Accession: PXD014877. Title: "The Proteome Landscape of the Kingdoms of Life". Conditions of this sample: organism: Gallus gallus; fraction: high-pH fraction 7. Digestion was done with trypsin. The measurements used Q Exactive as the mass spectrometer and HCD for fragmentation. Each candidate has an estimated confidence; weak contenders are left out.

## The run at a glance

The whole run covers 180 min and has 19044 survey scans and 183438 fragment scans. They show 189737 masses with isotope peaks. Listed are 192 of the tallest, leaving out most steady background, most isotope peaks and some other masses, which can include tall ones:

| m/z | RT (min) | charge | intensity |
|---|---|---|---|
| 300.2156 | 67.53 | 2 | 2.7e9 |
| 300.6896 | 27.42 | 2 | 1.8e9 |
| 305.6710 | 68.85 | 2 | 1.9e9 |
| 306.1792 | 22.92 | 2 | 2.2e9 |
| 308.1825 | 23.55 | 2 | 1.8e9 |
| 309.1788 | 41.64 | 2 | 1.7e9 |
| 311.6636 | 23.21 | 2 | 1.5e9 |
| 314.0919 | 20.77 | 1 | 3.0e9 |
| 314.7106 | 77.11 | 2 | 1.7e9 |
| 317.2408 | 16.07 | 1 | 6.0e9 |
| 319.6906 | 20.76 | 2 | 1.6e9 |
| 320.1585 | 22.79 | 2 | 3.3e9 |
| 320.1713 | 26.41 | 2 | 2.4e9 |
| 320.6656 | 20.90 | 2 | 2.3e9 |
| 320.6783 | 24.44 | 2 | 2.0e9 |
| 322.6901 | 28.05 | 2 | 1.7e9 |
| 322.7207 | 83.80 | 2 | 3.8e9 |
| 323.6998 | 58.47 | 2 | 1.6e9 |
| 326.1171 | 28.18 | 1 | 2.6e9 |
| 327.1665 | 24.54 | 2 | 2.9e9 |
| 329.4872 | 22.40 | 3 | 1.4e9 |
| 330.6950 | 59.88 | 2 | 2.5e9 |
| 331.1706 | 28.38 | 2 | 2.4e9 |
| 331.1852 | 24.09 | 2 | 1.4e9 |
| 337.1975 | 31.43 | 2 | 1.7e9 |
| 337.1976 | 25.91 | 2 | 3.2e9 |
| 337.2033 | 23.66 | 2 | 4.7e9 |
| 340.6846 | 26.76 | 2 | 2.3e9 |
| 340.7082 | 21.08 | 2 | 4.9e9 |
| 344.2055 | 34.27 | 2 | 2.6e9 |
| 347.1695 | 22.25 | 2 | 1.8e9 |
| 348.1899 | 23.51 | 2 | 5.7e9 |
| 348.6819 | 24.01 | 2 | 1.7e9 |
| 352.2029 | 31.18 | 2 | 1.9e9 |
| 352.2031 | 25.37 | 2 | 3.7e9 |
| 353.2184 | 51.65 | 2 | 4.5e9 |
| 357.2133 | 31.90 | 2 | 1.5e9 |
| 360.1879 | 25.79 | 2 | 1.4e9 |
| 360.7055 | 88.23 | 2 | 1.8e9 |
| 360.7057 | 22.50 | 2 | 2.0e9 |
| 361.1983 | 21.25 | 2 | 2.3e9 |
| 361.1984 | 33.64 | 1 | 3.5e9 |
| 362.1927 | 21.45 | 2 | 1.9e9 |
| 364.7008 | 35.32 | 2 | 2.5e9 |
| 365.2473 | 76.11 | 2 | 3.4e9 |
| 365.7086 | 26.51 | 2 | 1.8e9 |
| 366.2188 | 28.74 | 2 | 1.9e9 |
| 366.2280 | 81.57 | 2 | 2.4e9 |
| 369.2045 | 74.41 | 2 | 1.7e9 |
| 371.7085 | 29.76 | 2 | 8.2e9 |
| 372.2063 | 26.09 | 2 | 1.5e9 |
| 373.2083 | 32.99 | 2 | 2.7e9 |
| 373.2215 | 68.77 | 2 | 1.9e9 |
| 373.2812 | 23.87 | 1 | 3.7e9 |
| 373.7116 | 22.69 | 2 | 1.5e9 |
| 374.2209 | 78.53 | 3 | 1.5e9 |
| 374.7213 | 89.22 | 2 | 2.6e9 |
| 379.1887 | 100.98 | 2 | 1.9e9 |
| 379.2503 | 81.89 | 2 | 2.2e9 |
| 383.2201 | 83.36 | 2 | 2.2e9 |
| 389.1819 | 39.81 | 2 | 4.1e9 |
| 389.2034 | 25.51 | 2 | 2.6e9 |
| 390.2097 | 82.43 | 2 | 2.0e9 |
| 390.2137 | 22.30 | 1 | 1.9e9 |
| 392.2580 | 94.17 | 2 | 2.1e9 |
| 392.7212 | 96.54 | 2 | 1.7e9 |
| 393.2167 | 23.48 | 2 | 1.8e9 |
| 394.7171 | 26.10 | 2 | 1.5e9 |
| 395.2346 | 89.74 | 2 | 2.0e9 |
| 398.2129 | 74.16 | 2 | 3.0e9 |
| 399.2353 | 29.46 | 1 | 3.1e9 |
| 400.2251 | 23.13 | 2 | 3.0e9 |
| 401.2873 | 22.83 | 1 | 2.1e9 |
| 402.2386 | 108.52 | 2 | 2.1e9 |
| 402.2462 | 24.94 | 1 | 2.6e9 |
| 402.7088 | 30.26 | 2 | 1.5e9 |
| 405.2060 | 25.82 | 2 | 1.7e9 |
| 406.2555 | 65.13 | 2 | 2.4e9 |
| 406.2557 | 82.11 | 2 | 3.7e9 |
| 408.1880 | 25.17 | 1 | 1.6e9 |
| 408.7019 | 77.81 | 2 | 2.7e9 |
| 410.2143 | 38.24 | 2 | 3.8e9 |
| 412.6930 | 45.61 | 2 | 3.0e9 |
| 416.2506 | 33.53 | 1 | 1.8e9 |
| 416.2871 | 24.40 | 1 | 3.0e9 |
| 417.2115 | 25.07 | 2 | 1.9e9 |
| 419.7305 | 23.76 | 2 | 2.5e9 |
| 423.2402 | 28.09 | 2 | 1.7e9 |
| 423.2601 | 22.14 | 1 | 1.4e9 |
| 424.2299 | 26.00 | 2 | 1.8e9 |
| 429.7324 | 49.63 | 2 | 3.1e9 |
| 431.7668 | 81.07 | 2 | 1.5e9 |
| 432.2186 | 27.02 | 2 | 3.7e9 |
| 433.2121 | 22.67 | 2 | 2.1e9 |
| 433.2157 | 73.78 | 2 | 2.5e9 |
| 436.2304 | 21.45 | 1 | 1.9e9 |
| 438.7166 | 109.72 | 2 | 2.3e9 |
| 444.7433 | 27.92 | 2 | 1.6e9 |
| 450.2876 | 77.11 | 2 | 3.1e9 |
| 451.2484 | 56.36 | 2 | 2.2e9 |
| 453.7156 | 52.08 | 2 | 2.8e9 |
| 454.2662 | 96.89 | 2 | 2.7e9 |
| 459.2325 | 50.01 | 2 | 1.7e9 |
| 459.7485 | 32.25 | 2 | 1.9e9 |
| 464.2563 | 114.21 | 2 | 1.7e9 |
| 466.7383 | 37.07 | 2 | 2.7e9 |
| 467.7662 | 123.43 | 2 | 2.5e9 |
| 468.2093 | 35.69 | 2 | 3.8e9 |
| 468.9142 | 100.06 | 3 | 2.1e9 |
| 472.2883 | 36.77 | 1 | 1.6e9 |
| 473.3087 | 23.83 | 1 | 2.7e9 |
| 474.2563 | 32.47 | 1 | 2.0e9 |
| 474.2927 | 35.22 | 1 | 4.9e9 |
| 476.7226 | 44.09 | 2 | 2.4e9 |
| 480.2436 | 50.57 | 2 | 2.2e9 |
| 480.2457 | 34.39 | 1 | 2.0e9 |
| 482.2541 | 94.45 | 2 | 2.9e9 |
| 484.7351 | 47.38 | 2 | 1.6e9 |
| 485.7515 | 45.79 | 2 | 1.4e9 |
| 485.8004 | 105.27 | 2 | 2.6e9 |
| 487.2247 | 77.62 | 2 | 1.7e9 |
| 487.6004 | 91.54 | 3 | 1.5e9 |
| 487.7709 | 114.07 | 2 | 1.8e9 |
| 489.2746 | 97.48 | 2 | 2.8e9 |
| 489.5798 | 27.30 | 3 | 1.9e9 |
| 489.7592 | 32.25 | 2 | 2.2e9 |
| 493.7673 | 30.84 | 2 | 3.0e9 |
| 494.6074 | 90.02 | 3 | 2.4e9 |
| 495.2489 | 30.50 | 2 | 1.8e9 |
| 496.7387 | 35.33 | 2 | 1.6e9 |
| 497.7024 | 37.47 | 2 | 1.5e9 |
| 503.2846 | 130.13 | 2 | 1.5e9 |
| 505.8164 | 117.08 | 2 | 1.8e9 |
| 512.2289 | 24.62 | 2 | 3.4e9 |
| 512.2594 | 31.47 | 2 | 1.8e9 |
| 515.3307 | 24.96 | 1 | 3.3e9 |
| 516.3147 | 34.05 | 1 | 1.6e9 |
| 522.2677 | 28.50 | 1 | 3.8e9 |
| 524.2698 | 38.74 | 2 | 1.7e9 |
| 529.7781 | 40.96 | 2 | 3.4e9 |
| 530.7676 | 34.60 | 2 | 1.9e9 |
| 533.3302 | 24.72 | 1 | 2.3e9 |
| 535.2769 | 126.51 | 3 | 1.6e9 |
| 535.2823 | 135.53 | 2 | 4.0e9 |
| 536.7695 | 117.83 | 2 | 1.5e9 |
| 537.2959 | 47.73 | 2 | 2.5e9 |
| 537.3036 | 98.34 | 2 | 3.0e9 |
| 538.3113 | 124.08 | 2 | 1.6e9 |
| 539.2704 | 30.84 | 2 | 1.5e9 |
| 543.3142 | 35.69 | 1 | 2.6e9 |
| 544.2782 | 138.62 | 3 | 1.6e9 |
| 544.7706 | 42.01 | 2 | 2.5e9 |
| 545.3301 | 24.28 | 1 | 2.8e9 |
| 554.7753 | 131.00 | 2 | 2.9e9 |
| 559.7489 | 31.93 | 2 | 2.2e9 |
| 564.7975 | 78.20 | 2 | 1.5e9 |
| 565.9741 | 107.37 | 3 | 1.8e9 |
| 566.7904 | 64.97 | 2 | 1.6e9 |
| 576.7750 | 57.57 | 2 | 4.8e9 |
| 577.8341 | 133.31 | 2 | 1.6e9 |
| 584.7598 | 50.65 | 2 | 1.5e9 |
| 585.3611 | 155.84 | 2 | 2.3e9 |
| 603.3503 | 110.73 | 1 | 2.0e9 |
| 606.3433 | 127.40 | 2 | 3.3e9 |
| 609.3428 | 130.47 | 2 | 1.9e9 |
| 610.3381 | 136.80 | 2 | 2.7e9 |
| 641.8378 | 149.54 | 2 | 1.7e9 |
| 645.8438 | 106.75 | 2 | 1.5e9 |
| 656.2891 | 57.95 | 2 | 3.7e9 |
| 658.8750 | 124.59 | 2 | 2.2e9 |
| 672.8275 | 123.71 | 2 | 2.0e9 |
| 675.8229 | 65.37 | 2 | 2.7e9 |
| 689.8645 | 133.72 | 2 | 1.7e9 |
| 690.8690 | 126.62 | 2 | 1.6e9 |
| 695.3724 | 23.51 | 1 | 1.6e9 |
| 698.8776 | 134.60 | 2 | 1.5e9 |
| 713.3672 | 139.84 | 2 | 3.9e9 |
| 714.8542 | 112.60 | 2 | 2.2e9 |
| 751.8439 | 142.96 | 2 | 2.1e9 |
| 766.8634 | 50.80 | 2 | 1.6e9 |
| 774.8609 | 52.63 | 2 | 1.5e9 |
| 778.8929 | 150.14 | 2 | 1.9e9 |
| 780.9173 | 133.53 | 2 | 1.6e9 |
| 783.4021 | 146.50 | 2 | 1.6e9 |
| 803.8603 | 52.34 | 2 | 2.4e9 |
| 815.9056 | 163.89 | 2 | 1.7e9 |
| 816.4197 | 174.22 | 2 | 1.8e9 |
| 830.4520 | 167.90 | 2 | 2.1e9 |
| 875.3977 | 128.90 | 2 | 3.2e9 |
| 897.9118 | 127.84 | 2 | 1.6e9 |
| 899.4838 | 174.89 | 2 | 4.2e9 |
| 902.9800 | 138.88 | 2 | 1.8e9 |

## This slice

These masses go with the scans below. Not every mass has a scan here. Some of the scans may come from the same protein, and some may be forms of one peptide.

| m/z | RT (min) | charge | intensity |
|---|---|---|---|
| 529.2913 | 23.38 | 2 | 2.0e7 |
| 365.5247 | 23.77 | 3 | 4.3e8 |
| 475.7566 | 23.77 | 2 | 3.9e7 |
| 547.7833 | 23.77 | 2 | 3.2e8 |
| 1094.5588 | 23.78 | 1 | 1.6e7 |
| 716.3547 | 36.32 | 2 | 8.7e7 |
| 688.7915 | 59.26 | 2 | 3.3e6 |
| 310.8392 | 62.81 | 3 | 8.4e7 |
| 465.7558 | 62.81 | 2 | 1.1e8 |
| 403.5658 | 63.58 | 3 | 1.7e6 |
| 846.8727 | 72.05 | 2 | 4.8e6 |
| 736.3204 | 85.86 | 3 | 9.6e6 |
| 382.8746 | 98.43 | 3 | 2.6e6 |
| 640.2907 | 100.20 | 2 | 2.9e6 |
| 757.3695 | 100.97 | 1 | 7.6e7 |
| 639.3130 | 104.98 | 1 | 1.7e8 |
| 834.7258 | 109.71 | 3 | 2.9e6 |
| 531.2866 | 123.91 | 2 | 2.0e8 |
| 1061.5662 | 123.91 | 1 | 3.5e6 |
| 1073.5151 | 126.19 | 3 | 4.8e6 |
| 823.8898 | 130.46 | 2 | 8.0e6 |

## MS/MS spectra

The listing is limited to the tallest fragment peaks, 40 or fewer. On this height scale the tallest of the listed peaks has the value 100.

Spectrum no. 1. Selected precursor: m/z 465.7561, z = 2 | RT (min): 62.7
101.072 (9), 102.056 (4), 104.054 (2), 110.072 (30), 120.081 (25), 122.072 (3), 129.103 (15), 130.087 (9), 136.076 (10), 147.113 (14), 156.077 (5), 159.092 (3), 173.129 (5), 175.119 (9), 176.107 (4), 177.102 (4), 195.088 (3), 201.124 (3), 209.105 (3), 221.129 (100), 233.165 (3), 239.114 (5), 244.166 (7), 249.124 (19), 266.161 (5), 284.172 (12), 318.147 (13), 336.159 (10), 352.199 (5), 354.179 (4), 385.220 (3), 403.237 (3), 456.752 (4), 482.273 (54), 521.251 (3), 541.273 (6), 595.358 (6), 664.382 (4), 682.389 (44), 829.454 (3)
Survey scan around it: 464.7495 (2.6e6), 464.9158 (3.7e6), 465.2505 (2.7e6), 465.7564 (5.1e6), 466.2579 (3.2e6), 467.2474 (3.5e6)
Fragment annotation:
- imm(H), 110.072
- imm(F), 120.081
- y1-H2O+, 129.103
- y1-NH3+, 130.087
- y1+, 147.113
- internal SI-CO, 173.129
- internal SI, 201.124
- a2+, 221.129
- internal TH, 239.114
- b2+, 249.124
- y2-H2O+, 266.161
- y2+, 284.172
- b3-H2O+, 318.147
- b3+, 336.159
- y3+, 385.220
- precursor-H2O++, 456.752
- y4+, 482.273
- y5+, 595.358
- y6-H2O+, 664.382
- y6+, 682.389
- y7+, 829.454
Proposed peptide: TFSIPTHK, 99%

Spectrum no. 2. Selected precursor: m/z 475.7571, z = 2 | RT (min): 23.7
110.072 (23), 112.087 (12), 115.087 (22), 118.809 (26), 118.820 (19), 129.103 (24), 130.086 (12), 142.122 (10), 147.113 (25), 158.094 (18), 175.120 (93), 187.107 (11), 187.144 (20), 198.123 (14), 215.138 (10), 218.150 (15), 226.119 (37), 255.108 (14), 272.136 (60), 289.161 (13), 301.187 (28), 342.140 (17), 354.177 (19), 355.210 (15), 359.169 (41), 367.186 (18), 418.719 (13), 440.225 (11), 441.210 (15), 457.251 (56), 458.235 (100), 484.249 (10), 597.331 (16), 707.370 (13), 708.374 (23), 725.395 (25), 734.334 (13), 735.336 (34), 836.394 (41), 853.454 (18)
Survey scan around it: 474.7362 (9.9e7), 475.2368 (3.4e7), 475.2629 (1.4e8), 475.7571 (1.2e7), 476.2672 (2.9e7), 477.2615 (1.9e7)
Fragment annotation:
- imm(H), 110.072
- y1-H2O+, 129.103
- y1-NH3+, 130.086
- y1+, 147.113
- a2+, 198.123
- y2+, 218.150
- b2+, 226.119
- b3+, 354.177
- y3+, 355.210
- b6++, 367.186
- y7-NH3++, 418.719
- y4+, 484.249
- y5+, 597.331
- y6-NH3+, 708.374
- y6+, 725.395
- y7+, 853.454
Proposed peptide: PQQIEHAK, 99%

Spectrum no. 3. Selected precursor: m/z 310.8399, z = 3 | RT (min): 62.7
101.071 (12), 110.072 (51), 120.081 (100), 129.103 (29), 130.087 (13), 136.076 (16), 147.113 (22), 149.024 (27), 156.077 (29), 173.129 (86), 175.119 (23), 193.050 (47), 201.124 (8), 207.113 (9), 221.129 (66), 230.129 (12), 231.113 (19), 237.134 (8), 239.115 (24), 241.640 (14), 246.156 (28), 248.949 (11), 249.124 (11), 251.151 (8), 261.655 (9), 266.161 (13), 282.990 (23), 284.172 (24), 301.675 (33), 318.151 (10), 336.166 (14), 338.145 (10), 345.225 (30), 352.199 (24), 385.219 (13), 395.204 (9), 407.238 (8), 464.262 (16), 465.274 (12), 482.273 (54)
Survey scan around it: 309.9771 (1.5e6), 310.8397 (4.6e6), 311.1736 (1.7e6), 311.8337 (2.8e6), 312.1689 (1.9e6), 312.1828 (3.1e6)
Same neutral mass as scan 1, in a different charge state and at about the same time. Recurring here: that scan's b2+, y1+, y2+, y3+ and y4+.
Fragment annotation:
- imm(H), 110.072
- imm(F), 120.081
- y1-H2O+, 129.103
- y1-NH3+, 130.087
- y1+, 147.113
- internal SI-CO, 173.129
- internal SI, 201.124
- a2+, 221.129
- b2-H2O+, 231.113
- internal TH, 239.115
- y4++, 241.640
- b2+, 249.124
- y2-H2O+, 266.161
- y2+, 284.172
- internal PTH, 336.166
- y3+, 385.219
- y4-H2O+, 464.262
- y4+, 482.273
Proposed peptide: TFSIPTHK, 99%

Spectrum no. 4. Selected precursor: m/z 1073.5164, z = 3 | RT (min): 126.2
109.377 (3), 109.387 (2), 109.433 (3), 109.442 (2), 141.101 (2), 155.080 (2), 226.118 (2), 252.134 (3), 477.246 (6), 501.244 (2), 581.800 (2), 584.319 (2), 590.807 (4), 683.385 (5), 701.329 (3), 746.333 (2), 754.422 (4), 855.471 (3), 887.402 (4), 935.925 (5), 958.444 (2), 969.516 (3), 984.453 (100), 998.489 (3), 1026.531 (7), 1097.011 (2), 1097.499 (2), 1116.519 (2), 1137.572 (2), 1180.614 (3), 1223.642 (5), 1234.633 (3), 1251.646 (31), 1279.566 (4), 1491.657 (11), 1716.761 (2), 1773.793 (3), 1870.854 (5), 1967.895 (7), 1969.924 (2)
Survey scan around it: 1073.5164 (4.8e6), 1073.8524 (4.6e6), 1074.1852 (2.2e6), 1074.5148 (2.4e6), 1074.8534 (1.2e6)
Fragment annotation:
- internal GP, 155.080
- internal PQ, 226.118
- internal PPG, 252.134
- internal PPGPQ, 477.246
- y3+, 501.244
- b13-H2O++, 581.800
- b5+, 584.319
- b13++, 590.807
- b6+, 683.385
- y5+, 701.329
- y12++, 746.333
- b7+, 754.422
- b8+, 855.471
- y6+, 887.402
- y16++, 935.925
- y7+, 958.444
- b10+, 969.516
- y17++, 984.453
- b11+, 1026.531
- y20++, 1097.011
- y9+, 1116.519
- b13+, 1180.614
- b14-NH3+, 1234.633
- b14+, 1251.646
- y10+, 1279.566
- y12+, 1491.657
- y14+, 1716.761
- y15+, 1773.793
- y16+, 1870.854
- y17+, 1967.895
Proposed peptide: K(+57.02)QAAQVATGGGPGAPPGPQPDYSAAWAEYYR, 55%; or (+57.02)-KQAAQVATGGGPGAPPGPQPDYSAAWAEYYR, 15%

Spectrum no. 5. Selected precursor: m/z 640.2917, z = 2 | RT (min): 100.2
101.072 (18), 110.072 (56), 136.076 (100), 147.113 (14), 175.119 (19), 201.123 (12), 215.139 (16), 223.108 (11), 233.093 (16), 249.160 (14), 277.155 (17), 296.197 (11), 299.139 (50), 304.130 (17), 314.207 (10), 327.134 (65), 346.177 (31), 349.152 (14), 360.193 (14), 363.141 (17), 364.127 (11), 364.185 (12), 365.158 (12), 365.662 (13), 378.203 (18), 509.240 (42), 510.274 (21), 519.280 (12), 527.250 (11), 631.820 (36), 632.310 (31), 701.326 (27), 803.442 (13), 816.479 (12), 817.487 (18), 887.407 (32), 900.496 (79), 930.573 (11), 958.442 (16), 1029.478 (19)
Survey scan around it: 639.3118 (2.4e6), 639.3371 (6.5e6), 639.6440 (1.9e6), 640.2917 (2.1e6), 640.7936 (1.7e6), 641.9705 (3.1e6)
Fragment annotation:
- imm(Y), 136.076
- y1+, 175.119
- a2+, 223.108
- b2-H2O+, 233.093
- b3-H2O+, 304.130
- y5+, 701.326
- y6+, 887.407
- y7+, 958.442
- y8+, 1029.478
Proposed peptide: YSAAWAEYYR, 99%

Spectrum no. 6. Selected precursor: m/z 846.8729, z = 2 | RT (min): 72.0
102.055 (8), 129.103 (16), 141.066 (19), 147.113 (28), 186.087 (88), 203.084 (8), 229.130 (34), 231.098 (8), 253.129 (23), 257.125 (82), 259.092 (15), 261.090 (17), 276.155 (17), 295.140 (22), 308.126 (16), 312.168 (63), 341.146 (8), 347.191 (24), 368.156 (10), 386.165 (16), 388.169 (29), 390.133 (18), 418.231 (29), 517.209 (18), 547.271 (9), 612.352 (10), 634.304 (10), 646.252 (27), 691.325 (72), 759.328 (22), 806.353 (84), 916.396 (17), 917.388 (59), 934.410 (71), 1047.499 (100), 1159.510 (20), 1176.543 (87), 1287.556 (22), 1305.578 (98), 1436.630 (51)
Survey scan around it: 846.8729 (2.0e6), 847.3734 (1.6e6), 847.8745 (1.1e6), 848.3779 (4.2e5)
Fragment annotation:
- imm(E), 102.055
- y1-H2O+, 129.103
- y1+, 147.113
- b3+, 186.087
- internal AM, 203.084
- a4+, 229.130
- internal EE-CO, 231.098
- b4+, 257.125
- internal EE, 259.092
- internal ME, 261.090
- y2+, 276.155
- y3+, 347.191
- b5+, 388.169
- internal MEE, 390.133
- y4+, 418.231
- b6+, 517.209
- y5+, 547.271
- y6+, 634.304
- b7+, 646.252
- y7+, 691.325
- b8+, 759.328
- y8+, 806.353
- y9-H2O+, 916.396
- y9-NH3+, 917.388
- y9+, 934.410
- y10+, 1047.499
- y11-NH3+, 1159.510
- y11+, 1176.543
- y12-H2O+, 1287.556
- y12+, 1305.578
- y13+, 1436.630
Proposed peptide: GGAAMEELQDGSEAAEK, 99%

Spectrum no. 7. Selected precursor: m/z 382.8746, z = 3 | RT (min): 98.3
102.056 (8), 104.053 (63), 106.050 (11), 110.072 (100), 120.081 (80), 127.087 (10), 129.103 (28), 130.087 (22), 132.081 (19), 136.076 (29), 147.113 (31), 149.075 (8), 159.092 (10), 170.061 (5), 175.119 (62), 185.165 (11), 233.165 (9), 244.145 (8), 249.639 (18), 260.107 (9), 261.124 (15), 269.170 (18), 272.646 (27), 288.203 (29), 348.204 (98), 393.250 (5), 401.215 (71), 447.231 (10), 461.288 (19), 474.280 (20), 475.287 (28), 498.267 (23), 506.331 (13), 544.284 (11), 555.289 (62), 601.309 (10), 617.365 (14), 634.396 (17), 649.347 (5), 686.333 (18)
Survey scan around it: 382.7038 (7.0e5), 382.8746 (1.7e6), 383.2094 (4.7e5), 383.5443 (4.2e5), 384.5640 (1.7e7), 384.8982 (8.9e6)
Fragment annotation:
- imm(E), 102.056
- imm(M), 104.053
- imm(H), 110.072
- y1+, 175.119
- y4++, 249.639
- b3+, 348.204
- y3+, 401.215
- b4+, 461.288
- y4+, 498.267
- y5+, 555.289
- b6+, 649.347
- y6+, 686.333
Proposed peptide: (+26.02)-IAHIMGPPER, 85%

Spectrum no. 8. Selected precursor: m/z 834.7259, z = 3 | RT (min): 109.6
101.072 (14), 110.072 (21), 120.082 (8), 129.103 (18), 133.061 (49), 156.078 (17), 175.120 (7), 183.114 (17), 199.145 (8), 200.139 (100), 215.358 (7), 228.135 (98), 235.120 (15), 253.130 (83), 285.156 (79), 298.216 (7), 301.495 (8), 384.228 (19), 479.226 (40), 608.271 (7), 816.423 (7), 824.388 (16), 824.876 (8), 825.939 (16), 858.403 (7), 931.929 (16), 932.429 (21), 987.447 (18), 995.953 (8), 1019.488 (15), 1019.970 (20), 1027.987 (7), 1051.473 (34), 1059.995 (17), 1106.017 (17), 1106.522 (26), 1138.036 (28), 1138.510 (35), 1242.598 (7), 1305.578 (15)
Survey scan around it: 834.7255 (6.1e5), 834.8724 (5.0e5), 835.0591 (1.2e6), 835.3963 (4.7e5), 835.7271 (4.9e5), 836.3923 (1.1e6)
Fragment annotation:
- imm(Q), 101.072
- imm(H), 110.072
- y1+, 156.078
- a2+, 200.139
- b2+, 228.135
- y2-H2O+, 235.120
- y2+, 253.130
- b3+, 285.156
- b4+, 384.228
- y4+, 479.226
- y5+, 608.271
- y13++, 824.388
- y7+, 858.403
- y15++, 931.929
- y15++ M+1, 932.429
- y8-H2O+, 987.447
- y16++, 995.953
- y17-CH4SO++, 1027.987
- y17-NH3++, 1051.473
- y17++, 1059.995
- y19++, 1138.036
- y10+, 1305.578
Proposed peptide: NLGVQQSQGWVHYM(+15.99)IHEPEPH, 99%

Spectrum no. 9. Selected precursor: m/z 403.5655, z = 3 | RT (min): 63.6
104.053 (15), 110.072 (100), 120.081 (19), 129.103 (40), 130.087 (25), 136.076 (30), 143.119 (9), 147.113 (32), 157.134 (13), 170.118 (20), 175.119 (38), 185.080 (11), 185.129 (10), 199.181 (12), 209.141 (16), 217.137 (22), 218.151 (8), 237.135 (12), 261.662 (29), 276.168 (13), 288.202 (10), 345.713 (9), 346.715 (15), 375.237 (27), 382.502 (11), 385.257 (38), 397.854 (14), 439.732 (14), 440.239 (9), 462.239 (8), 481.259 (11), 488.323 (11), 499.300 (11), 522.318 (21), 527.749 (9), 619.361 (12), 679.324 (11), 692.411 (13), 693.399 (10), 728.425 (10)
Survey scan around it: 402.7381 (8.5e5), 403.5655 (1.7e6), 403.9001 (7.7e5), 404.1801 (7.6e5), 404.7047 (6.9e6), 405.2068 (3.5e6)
Fragment annotation:
- imm(M), 104.053
- imm(H), 110.072
- y1-H2O+, 129.103
- y1-NH3+, 130.087
- y1+, 147.113
- a2+, 209.141
- y2+, 218.151
- b2+, 237.135
- b7++, 439.732
- b4+, 481.259
- y6+, 728.425
Proposed peptide: HVMLPK(+57.02)DIAK, 70%

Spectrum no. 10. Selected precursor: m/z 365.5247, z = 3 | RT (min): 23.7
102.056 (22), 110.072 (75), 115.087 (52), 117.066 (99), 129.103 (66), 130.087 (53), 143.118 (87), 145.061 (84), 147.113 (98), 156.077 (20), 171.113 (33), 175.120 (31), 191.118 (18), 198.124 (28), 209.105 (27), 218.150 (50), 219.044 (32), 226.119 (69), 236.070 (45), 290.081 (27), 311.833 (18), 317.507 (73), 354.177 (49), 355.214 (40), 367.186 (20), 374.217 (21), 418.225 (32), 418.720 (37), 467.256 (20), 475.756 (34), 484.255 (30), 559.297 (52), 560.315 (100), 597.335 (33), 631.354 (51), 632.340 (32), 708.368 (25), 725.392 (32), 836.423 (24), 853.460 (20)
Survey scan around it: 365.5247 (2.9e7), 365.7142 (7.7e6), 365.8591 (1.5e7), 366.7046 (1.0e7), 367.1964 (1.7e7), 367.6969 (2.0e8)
Relative to scan 2, the neutral mass is about 144.05 Da heavier. The two peak together, so the shorter may have broken off the longer in the ion source. Shared peaks include scan 2's y1+, y2+, y3+, y4+, y5+, y6+ and y7+.
Fragment annotation:
- imm(E), 102.056
- imm(H), 110.072
- a2+, 117.066
- y1-H2O+, 129.103
- y1-NH3+, 130.087
- b2+, 145.061
- y1+, 147.113
- internal PQ-CO, 198.124
- internal HA, 209.105
- y2+, 218.150
- internal PQ, 226.119
- y8+++, 317.507
- internal PQQ, 354.177
- y3+, 355.214
- y7-H2O++, 418.225
- y7-NH3++, 418.720
- y8++, 475.756
- y4+, 484.255
- y5+, 597.335
- y6-NH3+, 708.368
- y6+, 725.392
- y7-NH3+, 836.423
- y7+, 853.460
Proposed peptide: GSPQQIEHAK, 99%

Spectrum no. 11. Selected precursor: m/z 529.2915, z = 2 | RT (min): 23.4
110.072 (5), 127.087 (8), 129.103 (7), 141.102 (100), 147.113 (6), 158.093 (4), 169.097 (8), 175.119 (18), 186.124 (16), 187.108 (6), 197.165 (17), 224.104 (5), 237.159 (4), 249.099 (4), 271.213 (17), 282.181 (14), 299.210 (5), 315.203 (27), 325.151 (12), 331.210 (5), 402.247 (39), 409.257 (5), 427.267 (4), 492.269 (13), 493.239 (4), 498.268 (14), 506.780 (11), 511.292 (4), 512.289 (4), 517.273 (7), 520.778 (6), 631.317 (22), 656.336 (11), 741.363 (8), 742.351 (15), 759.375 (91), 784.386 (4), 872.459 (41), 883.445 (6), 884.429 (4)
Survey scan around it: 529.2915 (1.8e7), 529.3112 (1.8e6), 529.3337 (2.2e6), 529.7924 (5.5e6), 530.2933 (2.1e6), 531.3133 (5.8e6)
Fragment annotation:
- y1-NH3+, 158.093
- y1+, 175.119
- a2+, 271.213
- b2-NH3+, 282.181
- b2+, 299.210
- y3+, 331.210
- y4+, 402.247
- b3-H2O+, 409.257
- b3+, 427.267
- y5+, 517.273
- precursor-NH3++, 520.778
- y6+, 631.317
- b5+, 656.336
- y7-H2O+, 741.363
- y7-NH3+, 742.351
- y7+, 759.375
- y8+, 872.459
Proposed peptide: K(+57.02)IQNDAGVR, 60%; or (+57.02)-KIQNDAGVR, 30%

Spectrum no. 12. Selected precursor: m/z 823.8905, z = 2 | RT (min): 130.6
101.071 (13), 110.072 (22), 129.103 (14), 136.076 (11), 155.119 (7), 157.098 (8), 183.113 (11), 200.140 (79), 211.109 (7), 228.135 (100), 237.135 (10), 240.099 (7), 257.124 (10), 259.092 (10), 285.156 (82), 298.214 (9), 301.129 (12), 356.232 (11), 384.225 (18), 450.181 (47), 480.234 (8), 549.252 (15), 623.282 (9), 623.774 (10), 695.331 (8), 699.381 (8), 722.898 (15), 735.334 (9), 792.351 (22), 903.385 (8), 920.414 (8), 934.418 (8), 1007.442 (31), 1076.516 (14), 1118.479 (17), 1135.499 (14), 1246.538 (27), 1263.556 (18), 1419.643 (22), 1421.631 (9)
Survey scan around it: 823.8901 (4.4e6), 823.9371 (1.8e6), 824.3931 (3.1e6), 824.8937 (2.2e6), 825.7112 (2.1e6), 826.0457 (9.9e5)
Compared with scan 8, the neutral mass is about 855.39 Da lighter. The peaks in common include that scan's b2+, b3+ and b4+. Moved by the same mass: that scan's y10+ to 450.181 (y3+ here).
Fragment annotation:
- imm(Q), 101.071
- imm(H), 110.072
- internal GV-CO, 129.103
- imm(Y), 136.076
- internal GV, 157.098
- a2+, 200.140
- b2-NH3+, 211.109
- b2+, 228.135
- internal VH, 237.135
- internal QQ, 257.124
- b3+, 285.156
- internal HY, 301.129
- a4+, 356.232
- b4+, 384.225
- y3+, 450.181
- internal GWVH, 480.234
- y4+, 549.252
- y10-H2O++, 623.282
- y10-NH3++, 623.774
- y5+, 735.334
- y6+, 792.351
- y7-NH3+, 903.385
- y7+, 920.414
- y8+, 1007.442
- y9-NH3+, 1118.479
- y9+, 1135.499
- y10-NH3+, 1246.538
- y10+, 1263.556
- y12+, 1419.643
Proposed peptide: NLGVQQSQGWVHYM, 99%

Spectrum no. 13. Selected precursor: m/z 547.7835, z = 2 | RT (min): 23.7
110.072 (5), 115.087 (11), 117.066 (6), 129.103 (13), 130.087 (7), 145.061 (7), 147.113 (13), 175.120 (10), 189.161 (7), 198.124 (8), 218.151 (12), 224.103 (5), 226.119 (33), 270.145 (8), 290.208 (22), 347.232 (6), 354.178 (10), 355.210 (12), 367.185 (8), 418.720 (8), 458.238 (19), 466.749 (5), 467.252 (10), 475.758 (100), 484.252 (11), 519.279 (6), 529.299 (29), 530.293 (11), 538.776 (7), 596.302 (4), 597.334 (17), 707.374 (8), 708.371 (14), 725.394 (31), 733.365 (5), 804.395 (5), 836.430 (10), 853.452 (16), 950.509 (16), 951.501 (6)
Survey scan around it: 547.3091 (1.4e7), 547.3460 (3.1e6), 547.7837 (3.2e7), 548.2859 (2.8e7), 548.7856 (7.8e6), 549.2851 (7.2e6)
Same neutral mass as scan 10, in a different charge state and at about the same time. The peaks in common include that scan's y1+, y2+, y3+, y4+, y5+, y6+, y7+ and y8++.
Fragment annotation:
- imm(H), 110.072
- a2+, 117.066
- y1-H2O+, 129.103
- y1-NH3+, 130.087
- b2+, 145.061
- y1+, 147.113
- internal PQ-CO, 198.124
- y2+, 218.151
- b3-H2O+, 224.103
- internal PQ, 226.119
- internal PQQ, 354.178
- y3+, 355.210
- y7-NH3++, 418.720
- y8-H2O++, 466.749
- y8++, 475.758
- y4+, 484.252
- y9++, 519.279
- precursor-H2O++, 538.776
- internal PQQIE, 596.302
- y5+, 597.334
- y6-NH3+, 708.371
- y6+, 725.394
- internal PQQIEH, 733.365
- y7-NH3+, 836.430
- y7+, 853.452
- y8+, 950.509
Proposed peptide: GSPQQIEHAK, 99%

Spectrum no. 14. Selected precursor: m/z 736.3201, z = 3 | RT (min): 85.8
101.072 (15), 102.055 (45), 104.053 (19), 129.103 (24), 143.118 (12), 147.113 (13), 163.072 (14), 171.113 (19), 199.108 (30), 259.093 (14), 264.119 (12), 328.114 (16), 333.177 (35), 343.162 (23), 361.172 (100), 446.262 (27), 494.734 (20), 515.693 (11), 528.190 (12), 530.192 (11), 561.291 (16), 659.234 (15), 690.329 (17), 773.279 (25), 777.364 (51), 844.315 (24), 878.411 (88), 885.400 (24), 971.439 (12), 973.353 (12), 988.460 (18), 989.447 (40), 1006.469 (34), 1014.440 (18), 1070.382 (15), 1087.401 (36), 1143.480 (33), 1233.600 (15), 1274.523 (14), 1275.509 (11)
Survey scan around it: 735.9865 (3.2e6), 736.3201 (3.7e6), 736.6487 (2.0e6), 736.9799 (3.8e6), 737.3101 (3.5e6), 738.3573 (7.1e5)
Fragment annotation:
- imm(Q), 101.072
- imm(E), 102.055
- imm(M), 104.053
- y1-H2O+, 129.103
- internal GL-CO, 143.118
- y1+, 147.113
- internal GL, 171.113
- internal PDD, 328.114
- y3+, 333.177
- y4+, 446.262
- y9-H2O++, 494.734
- b5+, 530.192
- y5+, 561.291
- b6+, 659.234
- y6+, 690.329
- b7+, 773.279
- y7+, 777.364
- b8+, 844.315
- y8+, 878.411
- b9+, 973.353
- y9-H2O+, 988.460
- y9+, 1006.469
- b11-NH3+, 1070.382
- b11+, 1087.401
- y12+, 1233.600
Proposed peptide: MPDDAENAEGGLQTSEDIGEK at M+1, 98%

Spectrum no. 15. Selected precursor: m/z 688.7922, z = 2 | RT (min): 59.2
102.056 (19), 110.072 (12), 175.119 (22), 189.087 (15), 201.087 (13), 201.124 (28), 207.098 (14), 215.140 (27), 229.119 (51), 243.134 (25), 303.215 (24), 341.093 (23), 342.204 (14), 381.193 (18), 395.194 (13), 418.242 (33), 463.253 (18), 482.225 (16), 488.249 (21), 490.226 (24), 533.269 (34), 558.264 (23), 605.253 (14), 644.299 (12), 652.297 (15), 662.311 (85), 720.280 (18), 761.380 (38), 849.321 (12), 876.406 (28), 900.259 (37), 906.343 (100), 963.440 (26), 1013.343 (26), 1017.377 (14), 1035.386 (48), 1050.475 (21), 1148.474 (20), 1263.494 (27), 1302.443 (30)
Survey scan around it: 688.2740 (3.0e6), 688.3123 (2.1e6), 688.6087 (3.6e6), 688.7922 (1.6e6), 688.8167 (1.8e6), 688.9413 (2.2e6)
Fragment annotation:
- imm(E), 102.056
- y1+, 175.119
- a2+, 201.124
- b2+, 229.119
- b3+, 342.204
- y4+, 490.226
- y5+, 605.253
- y6+, 720.280
- y7+, 849.321
- y8+, 906.343
- y9-H2O+, 1017.377
- y9+, 1035.386
- y10+, 1148.474
- y11+, 1263.494
Proposed peptide: IDLEGEDDGEER, 99%

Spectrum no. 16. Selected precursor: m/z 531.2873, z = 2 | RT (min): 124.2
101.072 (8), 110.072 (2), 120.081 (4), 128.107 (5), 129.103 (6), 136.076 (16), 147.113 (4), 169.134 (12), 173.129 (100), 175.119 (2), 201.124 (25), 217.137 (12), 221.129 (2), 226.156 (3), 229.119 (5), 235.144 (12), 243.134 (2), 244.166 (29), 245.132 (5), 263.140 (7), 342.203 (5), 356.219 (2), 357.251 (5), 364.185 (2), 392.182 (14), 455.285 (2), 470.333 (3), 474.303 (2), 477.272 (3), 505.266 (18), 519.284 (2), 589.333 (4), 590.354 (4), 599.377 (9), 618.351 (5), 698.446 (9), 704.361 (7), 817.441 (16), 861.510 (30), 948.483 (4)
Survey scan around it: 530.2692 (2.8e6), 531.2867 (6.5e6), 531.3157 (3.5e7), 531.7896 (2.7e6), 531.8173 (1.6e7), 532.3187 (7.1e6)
Fragment annotation:
- y1+, 175.119
- a2+, 217.137
- b2+, 245.132
- y4+, 474.303
- y5+, 589.333
- y6+, 704.361
- y7+, 817.441
- y8+, 948.483
Proposed peptide: LMLDDIVSR, 90%

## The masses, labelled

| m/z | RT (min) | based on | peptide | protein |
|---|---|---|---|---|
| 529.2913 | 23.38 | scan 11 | K(+57.02)IQNDAGVR (site uncertain) | KHSRP (or a close relative) |
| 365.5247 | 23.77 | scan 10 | GSPQQIEHAK | KHSRP |
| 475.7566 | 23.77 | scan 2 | PQQIEHAK | KHSRP |
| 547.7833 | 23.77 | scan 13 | GSPQQIEHAK | KHSRP |
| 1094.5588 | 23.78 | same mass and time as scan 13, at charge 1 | GSPQQIEHAK | KHSRP |
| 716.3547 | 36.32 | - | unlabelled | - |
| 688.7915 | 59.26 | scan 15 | IDLEGEDDGEER | Tudor and KH domain containing (A0A8V1AEF3) |
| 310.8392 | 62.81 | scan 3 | TFSIPTHK | KHSRP |
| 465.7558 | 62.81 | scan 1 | TFSIPTHK | KHSRP |
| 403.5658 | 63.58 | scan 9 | HVMLPK(+57.02)DIAK (uncertain) | CKS1B, if the peptide is right |
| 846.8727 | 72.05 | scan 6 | GGAAMEELQDGSEAAEK | Tudor and KH domain containing (A0A8V1AEF3) |
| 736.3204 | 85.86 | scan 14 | MPDDAENAEGGLQTSEDIGEK at M+1 | BPTF |
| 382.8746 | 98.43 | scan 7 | (+26.02)-IAHIMGPPER | KHSRP |
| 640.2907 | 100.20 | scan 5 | YSAAWAEYYR | KHSRP (or a close relative) |
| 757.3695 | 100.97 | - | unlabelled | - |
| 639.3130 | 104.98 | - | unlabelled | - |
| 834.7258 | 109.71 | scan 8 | NLGVQQSQGWVHYM(+15.99)IHEPEPH | CKS1B |
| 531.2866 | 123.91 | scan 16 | LMLDDIVSR | KHSRP |
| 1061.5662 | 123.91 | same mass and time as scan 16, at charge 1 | LMLDDIVSR | KHSRP |
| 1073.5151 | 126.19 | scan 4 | K(+57.02)QAAQVATGGGPGAPPGPQPDYSAAWAEYYR (uncertain) | KHSRP, if the peptide is right |
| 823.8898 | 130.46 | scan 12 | NLGVQQSQGWVHYM | CKS1B |

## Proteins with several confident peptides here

- Scans 1, 2, 3, 5, 7, 10, 11, 13 and 16: 7 peptides of Far upstream element-binding protein 2 (KHSRP, Q8UVD9). These scans cover residues 270-278, 410-418, 432-441, 490-497, 541-550 and 733-742 of its 769 residues. 2 of the peptides could also come from a close relative. Scan 4 may belong here too.
- Scans 6 and 15: 2 peptides of Tudor and KH domain containing (LOC121107539, A0A8V1AEF3). These scans cover residues 86-97 and 242-258 of its 672 residues.
- Scans 8 and 12: 2 peptides of Cyclin-dependent kinases regulatory subunit 1 (CKS1B, P61024, Homo sapiens). These scans cover residues 45-65 of its 79 residues. Scan 9 may belong here too.